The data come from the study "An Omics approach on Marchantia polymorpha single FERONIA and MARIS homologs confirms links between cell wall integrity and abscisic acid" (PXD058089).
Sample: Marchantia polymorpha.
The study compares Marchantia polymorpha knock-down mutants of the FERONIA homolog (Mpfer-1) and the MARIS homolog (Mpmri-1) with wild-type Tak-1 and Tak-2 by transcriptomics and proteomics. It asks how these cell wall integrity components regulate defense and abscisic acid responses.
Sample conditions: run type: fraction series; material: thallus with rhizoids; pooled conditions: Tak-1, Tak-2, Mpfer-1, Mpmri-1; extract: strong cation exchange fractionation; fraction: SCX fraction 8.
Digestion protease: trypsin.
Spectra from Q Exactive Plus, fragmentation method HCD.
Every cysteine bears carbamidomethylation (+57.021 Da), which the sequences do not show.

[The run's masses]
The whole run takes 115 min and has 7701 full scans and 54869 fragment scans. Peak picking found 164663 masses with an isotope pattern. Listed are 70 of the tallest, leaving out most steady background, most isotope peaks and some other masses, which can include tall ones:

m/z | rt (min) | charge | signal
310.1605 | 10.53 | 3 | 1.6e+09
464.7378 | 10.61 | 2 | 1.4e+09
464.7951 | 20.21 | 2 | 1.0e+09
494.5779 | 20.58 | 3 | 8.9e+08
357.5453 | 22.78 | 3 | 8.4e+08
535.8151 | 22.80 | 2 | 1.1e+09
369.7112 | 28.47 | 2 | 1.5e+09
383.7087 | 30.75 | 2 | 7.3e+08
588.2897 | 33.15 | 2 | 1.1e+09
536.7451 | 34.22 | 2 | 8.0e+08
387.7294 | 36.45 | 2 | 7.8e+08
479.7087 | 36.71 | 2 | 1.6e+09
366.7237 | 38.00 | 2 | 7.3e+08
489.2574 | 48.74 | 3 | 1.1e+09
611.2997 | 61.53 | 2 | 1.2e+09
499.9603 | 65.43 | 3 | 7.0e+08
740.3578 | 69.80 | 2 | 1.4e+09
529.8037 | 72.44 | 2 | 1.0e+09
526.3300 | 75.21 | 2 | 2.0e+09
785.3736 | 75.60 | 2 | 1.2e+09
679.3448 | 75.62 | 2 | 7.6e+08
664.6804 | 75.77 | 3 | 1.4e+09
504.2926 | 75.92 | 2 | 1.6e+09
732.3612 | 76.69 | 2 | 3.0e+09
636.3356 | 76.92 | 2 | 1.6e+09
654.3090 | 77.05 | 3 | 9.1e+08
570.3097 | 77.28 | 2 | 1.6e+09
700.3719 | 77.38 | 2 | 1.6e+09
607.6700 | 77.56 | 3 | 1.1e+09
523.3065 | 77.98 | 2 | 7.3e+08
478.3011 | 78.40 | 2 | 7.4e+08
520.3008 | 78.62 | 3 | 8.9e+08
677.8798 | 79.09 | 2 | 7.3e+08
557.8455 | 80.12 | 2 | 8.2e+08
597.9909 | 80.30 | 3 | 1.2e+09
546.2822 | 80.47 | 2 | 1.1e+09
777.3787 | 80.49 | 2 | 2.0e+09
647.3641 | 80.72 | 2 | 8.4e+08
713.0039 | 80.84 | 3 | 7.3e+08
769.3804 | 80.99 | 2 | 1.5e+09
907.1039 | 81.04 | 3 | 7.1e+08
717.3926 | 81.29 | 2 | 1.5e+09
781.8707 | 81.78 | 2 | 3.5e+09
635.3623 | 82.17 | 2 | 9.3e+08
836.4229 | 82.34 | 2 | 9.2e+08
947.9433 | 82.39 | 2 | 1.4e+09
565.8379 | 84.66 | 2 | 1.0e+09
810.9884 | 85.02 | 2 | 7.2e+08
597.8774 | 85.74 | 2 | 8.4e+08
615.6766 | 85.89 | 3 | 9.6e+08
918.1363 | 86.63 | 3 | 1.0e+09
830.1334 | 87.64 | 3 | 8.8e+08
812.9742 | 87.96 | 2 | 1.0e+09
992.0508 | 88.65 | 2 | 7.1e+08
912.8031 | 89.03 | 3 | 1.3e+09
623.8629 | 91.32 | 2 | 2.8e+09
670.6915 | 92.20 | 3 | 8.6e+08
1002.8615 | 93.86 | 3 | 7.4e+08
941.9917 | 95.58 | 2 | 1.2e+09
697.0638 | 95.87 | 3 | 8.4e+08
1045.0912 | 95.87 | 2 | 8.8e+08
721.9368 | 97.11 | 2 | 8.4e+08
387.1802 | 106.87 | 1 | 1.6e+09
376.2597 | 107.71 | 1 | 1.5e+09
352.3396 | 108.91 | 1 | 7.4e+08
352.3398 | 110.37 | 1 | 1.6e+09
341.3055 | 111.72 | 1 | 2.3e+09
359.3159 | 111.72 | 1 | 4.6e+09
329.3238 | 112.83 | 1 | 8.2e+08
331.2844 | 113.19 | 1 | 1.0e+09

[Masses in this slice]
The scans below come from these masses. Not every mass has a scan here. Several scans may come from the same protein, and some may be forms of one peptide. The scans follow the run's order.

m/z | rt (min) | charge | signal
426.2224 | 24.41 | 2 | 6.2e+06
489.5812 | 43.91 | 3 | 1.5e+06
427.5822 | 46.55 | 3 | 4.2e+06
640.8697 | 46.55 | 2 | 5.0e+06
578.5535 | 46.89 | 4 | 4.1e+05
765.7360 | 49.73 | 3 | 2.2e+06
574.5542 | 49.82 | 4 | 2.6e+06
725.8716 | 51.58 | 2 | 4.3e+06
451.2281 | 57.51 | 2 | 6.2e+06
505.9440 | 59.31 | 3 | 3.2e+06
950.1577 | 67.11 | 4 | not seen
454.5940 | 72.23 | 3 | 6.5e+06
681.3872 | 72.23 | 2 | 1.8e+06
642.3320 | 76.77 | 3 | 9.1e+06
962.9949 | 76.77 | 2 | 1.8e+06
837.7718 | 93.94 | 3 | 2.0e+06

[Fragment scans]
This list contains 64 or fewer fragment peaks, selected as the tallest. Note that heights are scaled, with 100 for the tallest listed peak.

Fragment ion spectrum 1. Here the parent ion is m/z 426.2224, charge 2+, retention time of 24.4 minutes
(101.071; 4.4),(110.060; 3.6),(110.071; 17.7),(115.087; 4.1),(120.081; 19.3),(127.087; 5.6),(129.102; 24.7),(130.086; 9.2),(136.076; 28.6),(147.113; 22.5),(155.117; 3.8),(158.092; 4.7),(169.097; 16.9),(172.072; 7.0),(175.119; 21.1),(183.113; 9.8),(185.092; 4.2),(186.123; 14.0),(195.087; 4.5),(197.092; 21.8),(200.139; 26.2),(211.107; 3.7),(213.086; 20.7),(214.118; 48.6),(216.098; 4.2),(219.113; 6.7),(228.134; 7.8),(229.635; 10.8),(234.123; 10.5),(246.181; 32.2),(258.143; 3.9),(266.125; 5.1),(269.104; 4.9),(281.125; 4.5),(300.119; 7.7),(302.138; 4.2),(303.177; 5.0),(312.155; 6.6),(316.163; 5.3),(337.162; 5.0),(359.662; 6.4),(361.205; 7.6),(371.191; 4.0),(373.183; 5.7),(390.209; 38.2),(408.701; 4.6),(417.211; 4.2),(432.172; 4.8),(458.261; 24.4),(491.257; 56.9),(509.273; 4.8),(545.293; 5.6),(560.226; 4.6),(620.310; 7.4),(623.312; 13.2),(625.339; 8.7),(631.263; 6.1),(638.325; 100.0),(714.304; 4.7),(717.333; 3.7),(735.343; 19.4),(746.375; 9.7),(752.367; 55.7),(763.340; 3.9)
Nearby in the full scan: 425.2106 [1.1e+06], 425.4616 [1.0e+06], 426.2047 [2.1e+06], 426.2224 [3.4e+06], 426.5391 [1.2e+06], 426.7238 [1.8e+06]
Assignments:
638.33 y5
491.26 y4
752.37 y6
214.12 b2
390.21 y3
197.09 b2-17
175.12 y1
735.34 y6-17
120.08 imm. F
186.12 a2
620.31 y5-18
373.18 y3-17
303.18 y2
158.09 y1-17
101.07 imm. Q
216.10 internal SQ
Sequence: VNFTSQR (near certain, 99%)
Apparently also in the isolation window: YMHGAATSPDVK, 3+, precursor 426.20. Ions: y1 147.11, y2 246.18, y3 361.21, b3 432.17, y4 458.26, y5 545.29, b5 560.23, b6 631.26

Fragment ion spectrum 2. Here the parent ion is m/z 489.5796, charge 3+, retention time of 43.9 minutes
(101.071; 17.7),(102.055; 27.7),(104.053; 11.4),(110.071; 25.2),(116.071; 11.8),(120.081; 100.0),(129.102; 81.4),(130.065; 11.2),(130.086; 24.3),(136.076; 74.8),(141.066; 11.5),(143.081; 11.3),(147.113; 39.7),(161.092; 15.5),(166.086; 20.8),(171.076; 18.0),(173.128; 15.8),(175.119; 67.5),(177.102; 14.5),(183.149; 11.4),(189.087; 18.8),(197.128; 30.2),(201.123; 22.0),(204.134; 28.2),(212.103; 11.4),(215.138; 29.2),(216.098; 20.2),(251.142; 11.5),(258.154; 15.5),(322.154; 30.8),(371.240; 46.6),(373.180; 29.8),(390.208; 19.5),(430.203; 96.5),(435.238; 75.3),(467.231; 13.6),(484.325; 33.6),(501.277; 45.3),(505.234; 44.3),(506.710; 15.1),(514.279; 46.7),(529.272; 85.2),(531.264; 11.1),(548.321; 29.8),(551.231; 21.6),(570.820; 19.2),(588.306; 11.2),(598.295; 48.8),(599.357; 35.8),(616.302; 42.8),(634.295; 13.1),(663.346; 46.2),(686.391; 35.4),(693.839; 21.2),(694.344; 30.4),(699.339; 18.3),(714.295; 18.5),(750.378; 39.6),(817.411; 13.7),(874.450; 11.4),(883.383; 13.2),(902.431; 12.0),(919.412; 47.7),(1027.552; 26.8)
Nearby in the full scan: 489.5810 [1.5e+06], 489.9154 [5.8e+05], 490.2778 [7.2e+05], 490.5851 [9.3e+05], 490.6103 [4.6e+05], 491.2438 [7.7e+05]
Assignments:
430.20 b4
529.27 b5
435.24 y3
175.12 y1
598.30 b6-18
919.41 b9
371.24 y3-64
663.35 y5
501.28 a5
616.30 b6
750.38 y6
484.33 y4-64
322.15 y2
373.18 b3
548.32 y4
699.34 b7-18
258.15 b2
104.05 imm. M
588.31 a6
Sequence: RTDGVSTSDIIM[Oxidation]R (near certain, 99%)

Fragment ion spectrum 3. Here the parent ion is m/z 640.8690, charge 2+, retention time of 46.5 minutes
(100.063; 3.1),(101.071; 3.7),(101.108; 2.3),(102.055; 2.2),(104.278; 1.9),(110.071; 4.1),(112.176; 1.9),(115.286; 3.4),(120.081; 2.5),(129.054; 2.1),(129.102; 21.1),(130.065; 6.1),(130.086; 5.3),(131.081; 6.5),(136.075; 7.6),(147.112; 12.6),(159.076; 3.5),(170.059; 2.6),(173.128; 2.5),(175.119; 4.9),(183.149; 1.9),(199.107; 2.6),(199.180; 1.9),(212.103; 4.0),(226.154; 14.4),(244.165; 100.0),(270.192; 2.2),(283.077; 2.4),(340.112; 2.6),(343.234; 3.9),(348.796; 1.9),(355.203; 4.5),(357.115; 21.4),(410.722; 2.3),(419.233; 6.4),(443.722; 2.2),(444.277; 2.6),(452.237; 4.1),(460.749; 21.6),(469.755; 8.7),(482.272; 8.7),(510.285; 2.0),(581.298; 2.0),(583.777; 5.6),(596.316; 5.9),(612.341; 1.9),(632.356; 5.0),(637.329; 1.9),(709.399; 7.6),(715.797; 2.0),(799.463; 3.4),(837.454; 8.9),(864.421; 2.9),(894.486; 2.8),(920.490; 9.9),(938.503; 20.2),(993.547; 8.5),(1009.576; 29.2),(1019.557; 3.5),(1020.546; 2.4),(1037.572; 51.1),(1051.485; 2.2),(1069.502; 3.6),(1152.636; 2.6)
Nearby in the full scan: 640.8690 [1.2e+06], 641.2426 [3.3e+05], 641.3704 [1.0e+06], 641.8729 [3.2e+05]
Assignments:
244.17 y2
1037.57 b9
1009.58 a9
460.75 b8-18^2
129.10 y1-18
938.50 b8
226.15 y2-18
147.11 y1
920.49 b8-18
837.45 b7
469.76 b8^2
482.27 b4
993.55 y9-18
709.40 b6
419.23 b7^2
596.32 b5
130.09 y1-17
632.36 precursor-17^2
355.20 b6^2
343.23 y3
101.07 imm. Q
1019.56 b9-18
799.46 y7
444.28 y4
1020.55 b9-17
410.72 b7-17^2
101.11 imm. K
270.19 b2
510.29 b9-18^2
Sequence: RLPDNLQTVPK (likely, 65%); else RIPDNLQTVPK (long shot, 30%)
The I/L forms fit the peaks equally well.

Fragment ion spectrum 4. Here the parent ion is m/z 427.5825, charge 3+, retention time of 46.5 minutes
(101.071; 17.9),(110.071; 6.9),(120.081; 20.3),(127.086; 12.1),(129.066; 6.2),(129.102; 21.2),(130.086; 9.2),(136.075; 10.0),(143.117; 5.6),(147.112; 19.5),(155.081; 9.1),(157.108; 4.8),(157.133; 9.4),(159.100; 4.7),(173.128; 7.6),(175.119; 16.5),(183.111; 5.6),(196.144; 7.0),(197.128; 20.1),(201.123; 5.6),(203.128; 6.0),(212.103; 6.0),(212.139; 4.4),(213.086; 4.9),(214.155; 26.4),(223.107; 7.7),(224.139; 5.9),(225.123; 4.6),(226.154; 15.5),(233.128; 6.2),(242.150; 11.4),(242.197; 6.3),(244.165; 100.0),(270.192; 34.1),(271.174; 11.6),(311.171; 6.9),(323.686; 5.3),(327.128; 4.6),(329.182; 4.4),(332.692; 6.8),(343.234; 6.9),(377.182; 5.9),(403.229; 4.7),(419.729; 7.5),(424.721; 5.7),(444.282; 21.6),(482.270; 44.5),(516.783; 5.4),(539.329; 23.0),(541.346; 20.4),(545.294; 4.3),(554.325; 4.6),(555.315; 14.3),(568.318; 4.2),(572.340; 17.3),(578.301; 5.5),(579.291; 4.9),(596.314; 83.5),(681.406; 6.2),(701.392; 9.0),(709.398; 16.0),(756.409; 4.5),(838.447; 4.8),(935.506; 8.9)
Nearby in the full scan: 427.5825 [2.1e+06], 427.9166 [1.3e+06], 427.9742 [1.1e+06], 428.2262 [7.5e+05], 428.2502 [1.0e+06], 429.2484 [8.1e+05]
Assignments:
244.17 y2
596.31 b5
482.27 b4
270.19 b2
214.16 internal LQ-28
444.28 y4
129.10 y1-18
197.13 internal VP
147.11 y1
101.07 imm. Q
572.34 y5
175.12 b3-18^2
709.40 b6
226.15 y2-18
555.32 y5-17
127.09 b2-17^2
242.15 internal LQ
130.09 y1-17
173.13 internal TV-28
343.23 y3
311.17 internal QTV-18
242.20 a2
233.13 b4-17^2
681.41 a6
201.12 internal TV
183.11 internal TV-18
578.30 b5-18
579.29 b5-17
213.09 internal PD
554.33 y5-18
327.13 internal PDN
329.18 internal QTV
568.32 a5
Sequence: RLPDNLQTVPK (likely, 65%); else RIPDNLQTVPK (long shot, 30%)
The I/L forms fit the peaks equally well.

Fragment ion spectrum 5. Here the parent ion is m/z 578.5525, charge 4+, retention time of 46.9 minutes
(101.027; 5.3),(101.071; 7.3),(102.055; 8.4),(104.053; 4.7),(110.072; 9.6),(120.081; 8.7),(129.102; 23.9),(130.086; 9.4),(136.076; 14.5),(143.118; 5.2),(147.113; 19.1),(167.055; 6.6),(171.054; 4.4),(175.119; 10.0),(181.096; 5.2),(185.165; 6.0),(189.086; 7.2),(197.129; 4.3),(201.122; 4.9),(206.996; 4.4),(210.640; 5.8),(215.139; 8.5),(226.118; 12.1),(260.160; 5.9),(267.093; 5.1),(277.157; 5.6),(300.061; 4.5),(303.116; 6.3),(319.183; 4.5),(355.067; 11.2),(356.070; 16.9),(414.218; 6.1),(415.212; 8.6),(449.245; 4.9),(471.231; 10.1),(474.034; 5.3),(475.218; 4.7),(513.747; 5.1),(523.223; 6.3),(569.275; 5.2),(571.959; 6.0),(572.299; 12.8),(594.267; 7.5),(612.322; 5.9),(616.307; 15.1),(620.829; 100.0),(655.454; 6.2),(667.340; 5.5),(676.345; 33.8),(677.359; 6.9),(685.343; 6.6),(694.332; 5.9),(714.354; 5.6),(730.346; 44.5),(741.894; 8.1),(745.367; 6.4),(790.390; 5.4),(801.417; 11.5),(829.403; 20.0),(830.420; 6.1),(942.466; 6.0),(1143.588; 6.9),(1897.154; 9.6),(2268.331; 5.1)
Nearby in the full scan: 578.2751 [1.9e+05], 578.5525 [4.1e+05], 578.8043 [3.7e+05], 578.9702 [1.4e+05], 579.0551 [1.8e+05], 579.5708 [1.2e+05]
Assignments:
620.83 y11^2
730.35 b7
676.35 y12-18^2
129.10 y1-18
829.40 b8
147.11 y1
616.31 b6
572.30 y10^2
801.42 a8
130.09 y1-17
415.21 b8^2
215.14 internal TI
102.06 imm. E
741.89 y13^2
101.07 imm. Q
1143.59 y10
685.34 y12^2
414.22 y11^3
612.32 y11-17^2
260.16 y2
667.34 internal PPKQDT
790.39 y7
197.13 internal TI-18
Sequence: RLDSSGNVIEPPKQDTINSP[Oxidation]K (toss-up, 40%)

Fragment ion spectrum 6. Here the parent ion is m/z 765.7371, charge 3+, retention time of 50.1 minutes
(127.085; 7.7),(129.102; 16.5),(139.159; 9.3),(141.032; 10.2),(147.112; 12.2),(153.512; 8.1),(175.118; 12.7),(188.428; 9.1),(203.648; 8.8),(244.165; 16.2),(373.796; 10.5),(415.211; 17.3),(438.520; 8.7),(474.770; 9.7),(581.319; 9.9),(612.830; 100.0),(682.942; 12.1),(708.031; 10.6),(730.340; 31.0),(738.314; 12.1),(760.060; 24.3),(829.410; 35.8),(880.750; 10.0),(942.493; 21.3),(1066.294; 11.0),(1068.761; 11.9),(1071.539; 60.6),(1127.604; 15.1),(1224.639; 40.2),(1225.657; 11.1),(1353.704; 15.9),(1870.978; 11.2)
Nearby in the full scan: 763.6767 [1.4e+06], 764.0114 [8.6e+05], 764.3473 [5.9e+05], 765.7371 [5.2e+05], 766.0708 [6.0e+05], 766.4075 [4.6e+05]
Assignments:
612.83 y11^2
1071.54 b10
1224.64 y11
829.41 b8
730.34 b7
760.06 precursor-17^3
942.49 b9
415.21 b8^2
129.10 y1-18
244.17 y2
1353.70 y12
1127.60 y10
147.11 y1
127.09 b2-17^2
Sequence: RLDSSGNVIEPPKQDTINSPK (very likely, 90%)

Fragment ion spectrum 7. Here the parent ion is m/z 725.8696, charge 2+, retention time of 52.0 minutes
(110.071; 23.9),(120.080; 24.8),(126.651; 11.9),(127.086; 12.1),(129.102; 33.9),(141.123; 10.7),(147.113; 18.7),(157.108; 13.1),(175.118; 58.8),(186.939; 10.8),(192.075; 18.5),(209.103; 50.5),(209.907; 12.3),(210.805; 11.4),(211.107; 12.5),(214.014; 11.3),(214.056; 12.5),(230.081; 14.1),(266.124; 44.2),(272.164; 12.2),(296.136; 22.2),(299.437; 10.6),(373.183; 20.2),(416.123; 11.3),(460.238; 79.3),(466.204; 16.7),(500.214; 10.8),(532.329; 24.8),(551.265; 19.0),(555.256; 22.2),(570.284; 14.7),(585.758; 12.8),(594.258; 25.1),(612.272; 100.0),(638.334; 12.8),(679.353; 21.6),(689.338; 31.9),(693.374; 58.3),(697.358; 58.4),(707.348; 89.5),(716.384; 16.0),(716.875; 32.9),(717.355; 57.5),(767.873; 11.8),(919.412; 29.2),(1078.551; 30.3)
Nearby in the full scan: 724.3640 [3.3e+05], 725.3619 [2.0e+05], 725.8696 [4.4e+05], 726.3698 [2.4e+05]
Against scan 2, this peptide measures about 15.99 Da lighter. The peaks in common include that scan's b3, b9 and y1. Moved by the same mass: scan 2's y4 to 532.33.
Assignments:
175.12 y1
717.36 b7
716.88 precursor-18^2
1078.55 y10
919.41 b9
532.33 y4
373.18 b3
716.38 y6-18
157.11 y1-18
Sequence: RTDGVSTSDIIMR (very likely, 90%)

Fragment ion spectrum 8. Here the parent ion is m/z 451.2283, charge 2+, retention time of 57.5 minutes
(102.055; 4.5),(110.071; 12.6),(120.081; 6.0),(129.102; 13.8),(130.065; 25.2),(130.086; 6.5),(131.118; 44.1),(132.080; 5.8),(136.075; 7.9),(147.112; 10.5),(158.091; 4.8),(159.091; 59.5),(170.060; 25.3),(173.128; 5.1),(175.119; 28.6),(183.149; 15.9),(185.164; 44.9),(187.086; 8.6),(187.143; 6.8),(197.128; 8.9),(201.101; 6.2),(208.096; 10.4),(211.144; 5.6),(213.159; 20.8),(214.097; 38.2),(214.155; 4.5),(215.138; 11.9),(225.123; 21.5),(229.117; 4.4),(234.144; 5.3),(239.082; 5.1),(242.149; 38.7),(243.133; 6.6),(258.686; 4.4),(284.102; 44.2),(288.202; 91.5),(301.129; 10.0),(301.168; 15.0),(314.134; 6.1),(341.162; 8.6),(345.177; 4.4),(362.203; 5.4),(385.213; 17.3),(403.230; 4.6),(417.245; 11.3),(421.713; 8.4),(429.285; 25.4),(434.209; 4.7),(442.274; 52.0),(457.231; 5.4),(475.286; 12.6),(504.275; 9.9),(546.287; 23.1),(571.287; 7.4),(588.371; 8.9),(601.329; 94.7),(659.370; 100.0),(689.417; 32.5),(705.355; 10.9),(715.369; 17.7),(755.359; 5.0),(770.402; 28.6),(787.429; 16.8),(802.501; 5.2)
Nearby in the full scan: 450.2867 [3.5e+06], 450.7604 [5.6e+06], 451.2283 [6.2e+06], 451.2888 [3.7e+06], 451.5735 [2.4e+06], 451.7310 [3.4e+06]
Assignments:
601.33 y5
288.20 y2
159.09 imm. W
284.10 b2-17
175.12 y1
715.37 y6
301.17 y5^2
301.13 b2
504.28 y4
314.13 internal PTD
158.09 y1-17
403.23 y3
Sequence: WNPTDLR (near certain, 99%)
Apparently also in the isolation window: VLTLLQSK, 2+, precursor 451.29. Ions: y1 147.11, b2 213.16, y2 234.14, y3 362.20, y4 475.29, y5 588.37, y6 689.42, y7 802.50

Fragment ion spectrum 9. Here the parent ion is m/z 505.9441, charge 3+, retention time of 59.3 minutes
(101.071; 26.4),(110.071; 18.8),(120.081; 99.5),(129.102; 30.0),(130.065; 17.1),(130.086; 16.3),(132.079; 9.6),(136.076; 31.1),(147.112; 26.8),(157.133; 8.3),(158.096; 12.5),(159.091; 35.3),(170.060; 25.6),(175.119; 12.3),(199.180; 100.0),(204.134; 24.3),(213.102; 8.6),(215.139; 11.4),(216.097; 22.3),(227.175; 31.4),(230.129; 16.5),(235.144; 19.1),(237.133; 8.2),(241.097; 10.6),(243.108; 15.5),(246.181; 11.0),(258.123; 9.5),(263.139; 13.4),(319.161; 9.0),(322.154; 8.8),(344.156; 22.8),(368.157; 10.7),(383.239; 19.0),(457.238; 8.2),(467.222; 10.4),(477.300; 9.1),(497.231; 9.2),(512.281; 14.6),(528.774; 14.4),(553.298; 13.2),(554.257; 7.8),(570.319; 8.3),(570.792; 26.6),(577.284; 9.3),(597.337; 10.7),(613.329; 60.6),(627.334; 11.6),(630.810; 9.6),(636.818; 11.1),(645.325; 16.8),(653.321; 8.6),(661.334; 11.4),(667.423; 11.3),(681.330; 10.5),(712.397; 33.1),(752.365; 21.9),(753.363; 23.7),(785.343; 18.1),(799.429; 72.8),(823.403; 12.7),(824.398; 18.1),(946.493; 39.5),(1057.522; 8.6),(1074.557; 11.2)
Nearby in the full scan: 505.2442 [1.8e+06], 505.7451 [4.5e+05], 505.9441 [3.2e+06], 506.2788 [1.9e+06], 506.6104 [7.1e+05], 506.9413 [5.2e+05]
Assignments:
199.18 a2
120.08 imm. F
799.43 y7
613.33 y5
946.49 y8
712.40 y6
227.18 b2
129.10 y1-18
147.11 y1
101.07 imm. Q
344.16 internal TNQ
216.10 internal TN
383.24 y3
110.07 imm. H
645.33 y11^2
130.09 y1-17
243.11 internal NQ
512.28 y4
528.77 y9-18^2
553.30 b5-17
215.14 internal LT
1074.56 y9
636.82 y11-17^2
246.18 y2
368.16 internal TEH
467.22 internal VTEH
1057.52 y9-17
570.32 b5
237.13 internal HV
457.24 internal LTNQ
Sequence: ILTNQFSVTEHVK (near certain, 99%)

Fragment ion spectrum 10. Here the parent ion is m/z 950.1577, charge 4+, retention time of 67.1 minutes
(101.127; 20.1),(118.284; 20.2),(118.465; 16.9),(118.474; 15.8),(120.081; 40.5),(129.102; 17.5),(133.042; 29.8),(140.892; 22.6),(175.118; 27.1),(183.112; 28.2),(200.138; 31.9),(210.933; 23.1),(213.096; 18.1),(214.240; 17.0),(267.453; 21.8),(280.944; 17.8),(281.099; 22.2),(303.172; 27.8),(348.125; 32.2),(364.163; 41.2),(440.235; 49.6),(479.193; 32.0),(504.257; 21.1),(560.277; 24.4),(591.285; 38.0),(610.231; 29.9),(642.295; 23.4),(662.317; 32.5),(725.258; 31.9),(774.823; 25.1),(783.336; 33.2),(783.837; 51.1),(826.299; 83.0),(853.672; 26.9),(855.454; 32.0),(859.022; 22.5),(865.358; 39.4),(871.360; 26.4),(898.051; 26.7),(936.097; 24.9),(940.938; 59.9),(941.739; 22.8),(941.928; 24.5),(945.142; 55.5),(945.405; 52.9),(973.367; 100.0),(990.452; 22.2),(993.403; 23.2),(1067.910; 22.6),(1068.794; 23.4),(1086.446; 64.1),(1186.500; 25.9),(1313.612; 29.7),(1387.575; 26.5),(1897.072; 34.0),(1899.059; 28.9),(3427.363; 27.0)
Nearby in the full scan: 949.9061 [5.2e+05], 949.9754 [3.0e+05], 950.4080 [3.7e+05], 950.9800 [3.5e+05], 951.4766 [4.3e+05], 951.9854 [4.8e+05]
Assignments: none
Sequence: unassigned

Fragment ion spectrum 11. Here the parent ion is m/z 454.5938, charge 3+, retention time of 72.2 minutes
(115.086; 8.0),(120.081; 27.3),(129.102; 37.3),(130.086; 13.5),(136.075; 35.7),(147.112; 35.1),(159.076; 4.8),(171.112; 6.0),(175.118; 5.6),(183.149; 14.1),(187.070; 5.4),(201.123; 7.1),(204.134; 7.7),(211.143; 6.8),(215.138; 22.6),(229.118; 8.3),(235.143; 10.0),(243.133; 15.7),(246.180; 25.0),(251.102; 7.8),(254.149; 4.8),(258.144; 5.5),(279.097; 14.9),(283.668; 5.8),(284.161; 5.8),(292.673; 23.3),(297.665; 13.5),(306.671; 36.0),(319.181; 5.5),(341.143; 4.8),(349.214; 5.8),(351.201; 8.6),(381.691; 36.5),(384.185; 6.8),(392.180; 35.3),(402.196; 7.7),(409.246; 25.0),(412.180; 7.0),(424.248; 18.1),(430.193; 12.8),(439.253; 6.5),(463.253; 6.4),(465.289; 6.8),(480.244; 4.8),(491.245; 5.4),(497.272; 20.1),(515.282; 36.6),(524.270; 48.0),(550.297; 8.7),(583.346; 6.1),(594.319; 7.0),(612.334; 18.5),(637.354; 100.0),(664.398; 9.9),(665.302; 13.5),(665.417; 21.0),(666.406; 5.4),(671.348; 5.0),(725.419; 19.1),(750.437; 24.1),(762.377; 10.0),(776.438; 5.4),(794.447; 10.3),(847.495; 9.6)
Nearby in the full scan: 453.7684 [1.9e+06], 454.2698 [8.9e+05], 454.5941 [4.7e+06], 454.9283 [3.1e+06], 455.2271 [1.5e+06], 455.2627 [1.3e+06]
Assignments:
637.35 y5
524.27 y4
129.10 y1-18
515.28 b5
306.67 b6^2
136.08 imm. Y
392.18 internal LDY
147.11 y1
409.25 y3
246.18 y2
750.44 y6
497.27 b5-18
725.42 b7
612.33 b6
424.25 y7^2
279.10 internal DY
183.15 internal PL-28
130.09 y1-17
297.67 b6-18^2
847.50 y7
229.12 internal LD
251.10 internal DY-28
402.20 internal KDAS
201.12 internal LD-28
594.32 b6-18
211.14 internal PL
439.25 internal PLLD
258.14 b5^2
319.18 y5^2
187.07 internal DA
491.25 internal LDYV
159.08 internal AS
Sequence: LKDASPLLDYVK (near certain, 99%)

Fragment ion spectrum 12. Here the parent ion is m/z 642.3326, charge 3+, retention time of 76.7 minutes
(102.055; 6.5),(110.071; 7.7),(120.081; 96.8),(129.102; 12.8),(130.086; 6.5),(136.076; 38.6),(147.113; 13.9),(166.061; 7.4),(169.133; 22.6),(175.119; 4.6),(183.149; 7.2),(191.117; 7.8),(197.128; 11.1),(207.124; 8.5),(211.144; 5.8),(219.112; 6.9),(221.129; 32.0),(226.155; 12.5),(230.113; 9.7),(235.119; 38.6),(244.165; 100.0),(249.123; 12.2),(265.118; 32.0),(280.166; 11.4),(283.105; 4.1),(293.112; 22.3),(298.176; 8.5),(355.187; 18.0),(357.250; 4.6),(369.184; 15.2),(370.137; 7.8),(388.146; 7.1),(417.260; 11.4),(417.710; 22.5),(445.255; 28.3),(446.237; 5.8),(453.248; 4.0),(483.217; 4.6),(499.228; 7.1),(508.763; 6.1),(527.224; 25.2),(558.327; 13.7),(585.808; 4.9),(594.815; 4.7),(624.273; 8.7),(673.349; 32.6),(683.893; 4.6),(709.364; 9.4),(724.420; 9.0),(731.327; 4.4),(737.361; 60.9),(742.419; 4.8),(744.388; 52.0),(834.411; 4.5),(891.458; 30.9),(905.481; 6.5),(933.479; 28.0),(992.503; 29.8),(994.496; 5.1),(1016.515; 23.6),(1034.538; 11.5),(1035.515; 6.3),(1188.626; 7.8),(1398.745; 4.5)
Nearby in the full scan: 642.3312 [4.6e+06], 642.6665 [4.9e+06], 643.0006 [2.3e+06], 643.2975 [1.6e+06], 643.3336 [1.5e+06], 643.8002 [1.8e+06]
Assignments:
244.17 y2
120.08 imm. F
737.36 b6
744.39 y7
136.08 imm. Y
235.12 internal PH
673.35 y6
265.12 a2
221.13 internal TF-28
891.46 y8
992.50 y9
445.26 internal PHPI
933.48 b8
527.22 b4
1016.52 b9-18
169.13 internal PV-28
417.71 b7^2
293.11 b2
369.18 b6^2
147.11 y1
558.33 y5
129.10 y1-18
226.16 y2-18
249.12 internal TF
1034.54 b9
280.17 internal PVT-18
197.13 internal PV
709.36 a6
624.27 b5
298.18 internal PVT
207.12 internal PH-28
1188.63 y11
191.12 internal FA-28
110.07 imm. H
183.15 internal PI-28
388.15 internal ADNS
499.23 a4
219.11 internal FA
905.48 a8
130.09 y1-17
102.06 imm. E
508.76 b9-18^2
446.24 y8^2
211.14 internal PI
585.81 y11-18^2
594.82 y11^2
357.25 y3
834.41 b7
Sequence: YEPHPIPVTFADNSIPK (near certain, 99%)

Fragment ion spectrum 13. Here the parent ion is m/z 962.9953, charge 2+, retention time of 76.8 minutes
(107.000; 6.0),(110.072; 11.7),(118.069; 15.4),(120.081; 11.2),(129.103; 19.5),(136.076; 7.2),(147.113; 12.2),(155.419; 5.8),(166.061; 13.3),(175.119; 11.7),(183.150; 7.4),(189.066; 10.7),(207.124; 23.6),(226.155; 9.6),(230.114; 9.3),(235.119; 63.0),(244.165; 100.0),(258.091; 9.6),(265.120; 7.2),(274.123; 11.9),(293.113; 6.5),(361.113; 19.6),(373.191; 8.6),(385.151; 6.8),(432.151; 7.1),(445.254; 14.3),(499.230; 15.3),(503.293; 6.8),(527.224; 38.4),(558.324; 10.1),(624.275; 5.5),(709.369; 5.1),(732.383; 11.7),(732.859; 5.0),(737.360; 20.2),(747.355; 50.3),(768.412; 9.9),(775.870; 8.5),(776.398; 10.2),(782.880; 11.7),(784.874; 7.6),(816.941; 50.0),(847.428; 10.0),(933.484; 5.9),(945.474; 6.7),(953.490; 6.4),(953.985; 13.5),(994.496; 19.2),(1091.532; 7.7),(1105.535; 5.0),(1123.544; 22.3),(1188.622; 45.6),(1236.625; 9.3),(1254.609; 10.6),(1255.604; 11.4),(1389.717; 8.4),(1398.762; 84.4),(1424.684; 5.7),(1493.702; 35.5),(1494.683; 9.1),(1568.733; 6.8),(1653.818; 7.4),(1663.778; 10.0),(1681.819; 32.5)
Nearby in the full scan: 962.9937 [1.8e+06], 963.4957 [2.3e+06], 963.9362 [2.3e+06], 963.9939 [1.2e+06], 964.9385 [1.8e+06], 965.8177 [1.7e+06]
Same neutral mass as scan 12, in a different charge state and at about the same time. Shared peaks include scan 12's b4, b5, b6, b8, y1, y2, y5 and y11.
Assignments:
244.17 y2
1398.76 y13
235.12 internal PH
816.94 y15^2
1188.62 y11
527.22 b4
1681.82 b15
207.12 internal PH-28
737.36 b6
129.10 y1-18
499.23 a4
445.25 internal PHPI
953.99 precursor-18^2
147.11 y1
110.07 imm. H
120.08 imm. F
558.32 y5
768.41 y14^2
226.16 y2-18
775.87 b14-18^2
784.87 b14^2
1653.82 a15
136.08 imm. Y
265.12 a2
1568.73 b14
293.11 b2
933.48 b8
624.28 b5
709.37 a6
Sequence: YEPHPIPVTFADNSIPK (near certain, 99%)

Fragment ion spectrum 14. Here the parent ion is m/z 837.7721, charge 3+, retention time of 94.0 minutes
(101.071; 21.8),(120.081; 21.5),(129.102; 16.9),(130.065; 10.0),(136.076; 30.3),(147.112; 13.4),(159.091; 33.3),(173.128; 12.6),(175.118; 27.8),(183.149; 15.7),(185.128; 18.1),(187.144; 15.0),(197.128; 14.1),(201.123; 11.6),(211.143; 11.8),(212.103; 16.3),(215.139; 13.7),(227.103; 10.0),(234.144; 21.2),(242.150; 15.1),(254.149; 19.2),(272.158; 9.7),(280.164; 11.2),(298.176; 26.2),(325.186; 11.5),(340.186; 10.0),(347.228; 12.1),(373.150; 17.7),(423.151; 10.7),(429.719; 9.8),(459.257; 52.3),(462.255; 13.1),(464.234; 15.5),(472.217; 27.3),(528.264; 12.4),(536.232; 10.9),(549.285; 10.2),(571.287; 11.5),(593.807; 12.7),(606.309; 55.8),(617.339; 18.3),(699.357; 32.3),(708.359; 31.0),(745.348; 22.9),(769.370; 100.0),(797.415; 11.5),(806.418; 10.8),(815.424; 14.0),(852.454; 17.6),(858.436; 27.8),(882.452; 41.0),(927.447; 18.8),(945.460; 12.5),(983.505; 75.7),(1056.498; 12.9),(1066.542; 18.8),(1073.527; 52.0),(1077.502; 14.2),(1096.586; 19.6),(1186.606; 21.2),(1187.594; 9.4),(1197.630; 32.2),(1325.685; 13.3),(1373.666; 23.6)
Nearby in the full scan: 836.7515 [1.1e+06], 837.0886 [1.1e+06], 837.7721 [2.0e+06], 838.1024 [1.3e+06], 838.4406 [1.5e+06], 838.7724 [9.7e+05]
Assignments:
769.37 y7
983.51 y9
606.31 y6
1073.53 b10
882.45 y8
1197.63 y11
136.08 imm. Y
858.44 b8
745.35 b7
101.07 imm. Q
120.08 imm. F
1186.61 b11
234.14 y2
1096.59 y10
927.45 b9-18
129.10 y1-18
183.15 a2
242.15 internal QL
187.14 internal TL-28
197.13 internal TL-18
215.14 internal TL
147.11 y1
1325.69 y12
462.26 y4
1056.50 b10-17
173.13 internal LS-28
945.46 b9
347.23 y3
211.14 b2
201.12 internal LS
423.15 internal YGSD
549.29 y5
340.19 b3
227.10 internal PE
Sequence: LPESFGNLSQLQTLTIYGSDISK (near certain, 98%)

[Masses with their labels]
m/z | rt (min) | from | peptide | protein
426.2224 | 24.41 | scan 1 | VNFTSQR | Endoplasmic reticulum vesicle transporter C-terminal domain-containing protein (A0A176WFT5)
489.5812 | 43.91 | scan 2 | RTDGVSTSDIIM[Oxidation]R | choline-phosphate cytidylyltransferase (A0A176W5C8)
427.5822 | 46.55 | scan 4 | RLPDNLQTVPK (I or L uncertain) | NB-ARC domain-containing protein (A0AAF6BCH4)
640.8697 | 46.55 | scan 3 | RLPDNLQTVPK (I or L uncertain) | NB-ARC domain-containing protein (A0AAF6BCH4)
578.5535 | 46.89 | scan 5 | RLDSSGNVIEPPKQDTINSP[Oxidation]K (only a guess) | Endoplasmic reticulum vesicle transporter C-terminal domain-containing protein (A0A176WFT5), if the peptide is right
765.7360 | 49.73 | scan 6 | RLDSSGNVIEPPKQDTINSPK | Endoplasmic reticulum vesicle transporter C-terminal domain-containing protein (A0A176WFT5)
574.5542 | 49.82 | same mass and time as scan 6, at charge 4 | RLDSSGNVIEPPKQDTINSPK | Endoplasmic reticulum vesicle transporter C-terminal domain-containing protein (A0A176WFT5)
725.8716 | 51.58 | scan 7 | RTDGVSTSDIIMR | choline-phosphate cytidylyltransferase (A0A176W5C8)
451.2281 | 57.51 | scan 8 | WNPTDLR | a variant or close relative of NB-ARC domain-containing protein (A0AAF6BCH4)
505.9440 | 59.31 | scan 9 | ILTNQFSVTEHVK | Endoplasmic reticulum vesicle transporter C-terminal domain-containing protein (A0A176WFT5)
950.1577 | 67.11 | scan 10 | no label | -
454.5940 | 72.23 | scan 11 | LKDASPLLDYVK | NB-ARC domain-containing protein (A0AAF6BCH4)
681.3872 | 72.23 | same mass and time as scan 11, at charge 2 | LKDASPLLDYVK | NB-ARC domain-containing protein (A0AAF6BCH4)
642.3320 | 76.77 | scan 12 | YEPHPIPVTFADNSIPK | choline-phosphate cytidylyltransferase (A0A176W5C8)
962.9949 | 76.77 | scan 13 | YEPHPIPVTFADNSIPK | choline-phosphate cytidylyltransferase (A0A176W5C8)
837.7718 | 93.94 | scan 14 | LPESFGNLSQLQTLTIYGSDISK | NB-ARC domain-containing protein (A0AAF6BCH4)

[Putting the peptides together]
- Scans 1, 6 and 9: 3 peptides of Endoplasmic reticulum vesicle transporter C-terminal domain-containing protein (AXG93_2018s1530, A0A176WFT5). These scans cover residues 107-127, 299-311 and 335-341 of its 386 residues. Scan 5 may belong here too.
- Scans 2, 7, 12 and 13: 2 peptides of choline-phosphate cytidylyltransferase (AXG93_4492s1280, A0A176W5C8). These scans cover residues 33-49 and 174-186 of its 404 residues.
- Scans 3, 4, 8, 11 and 14: 4 peptides of NB-ARC domain-containing protein (Mp_4g22030, A0AAF6BCH4) or of its close relatives.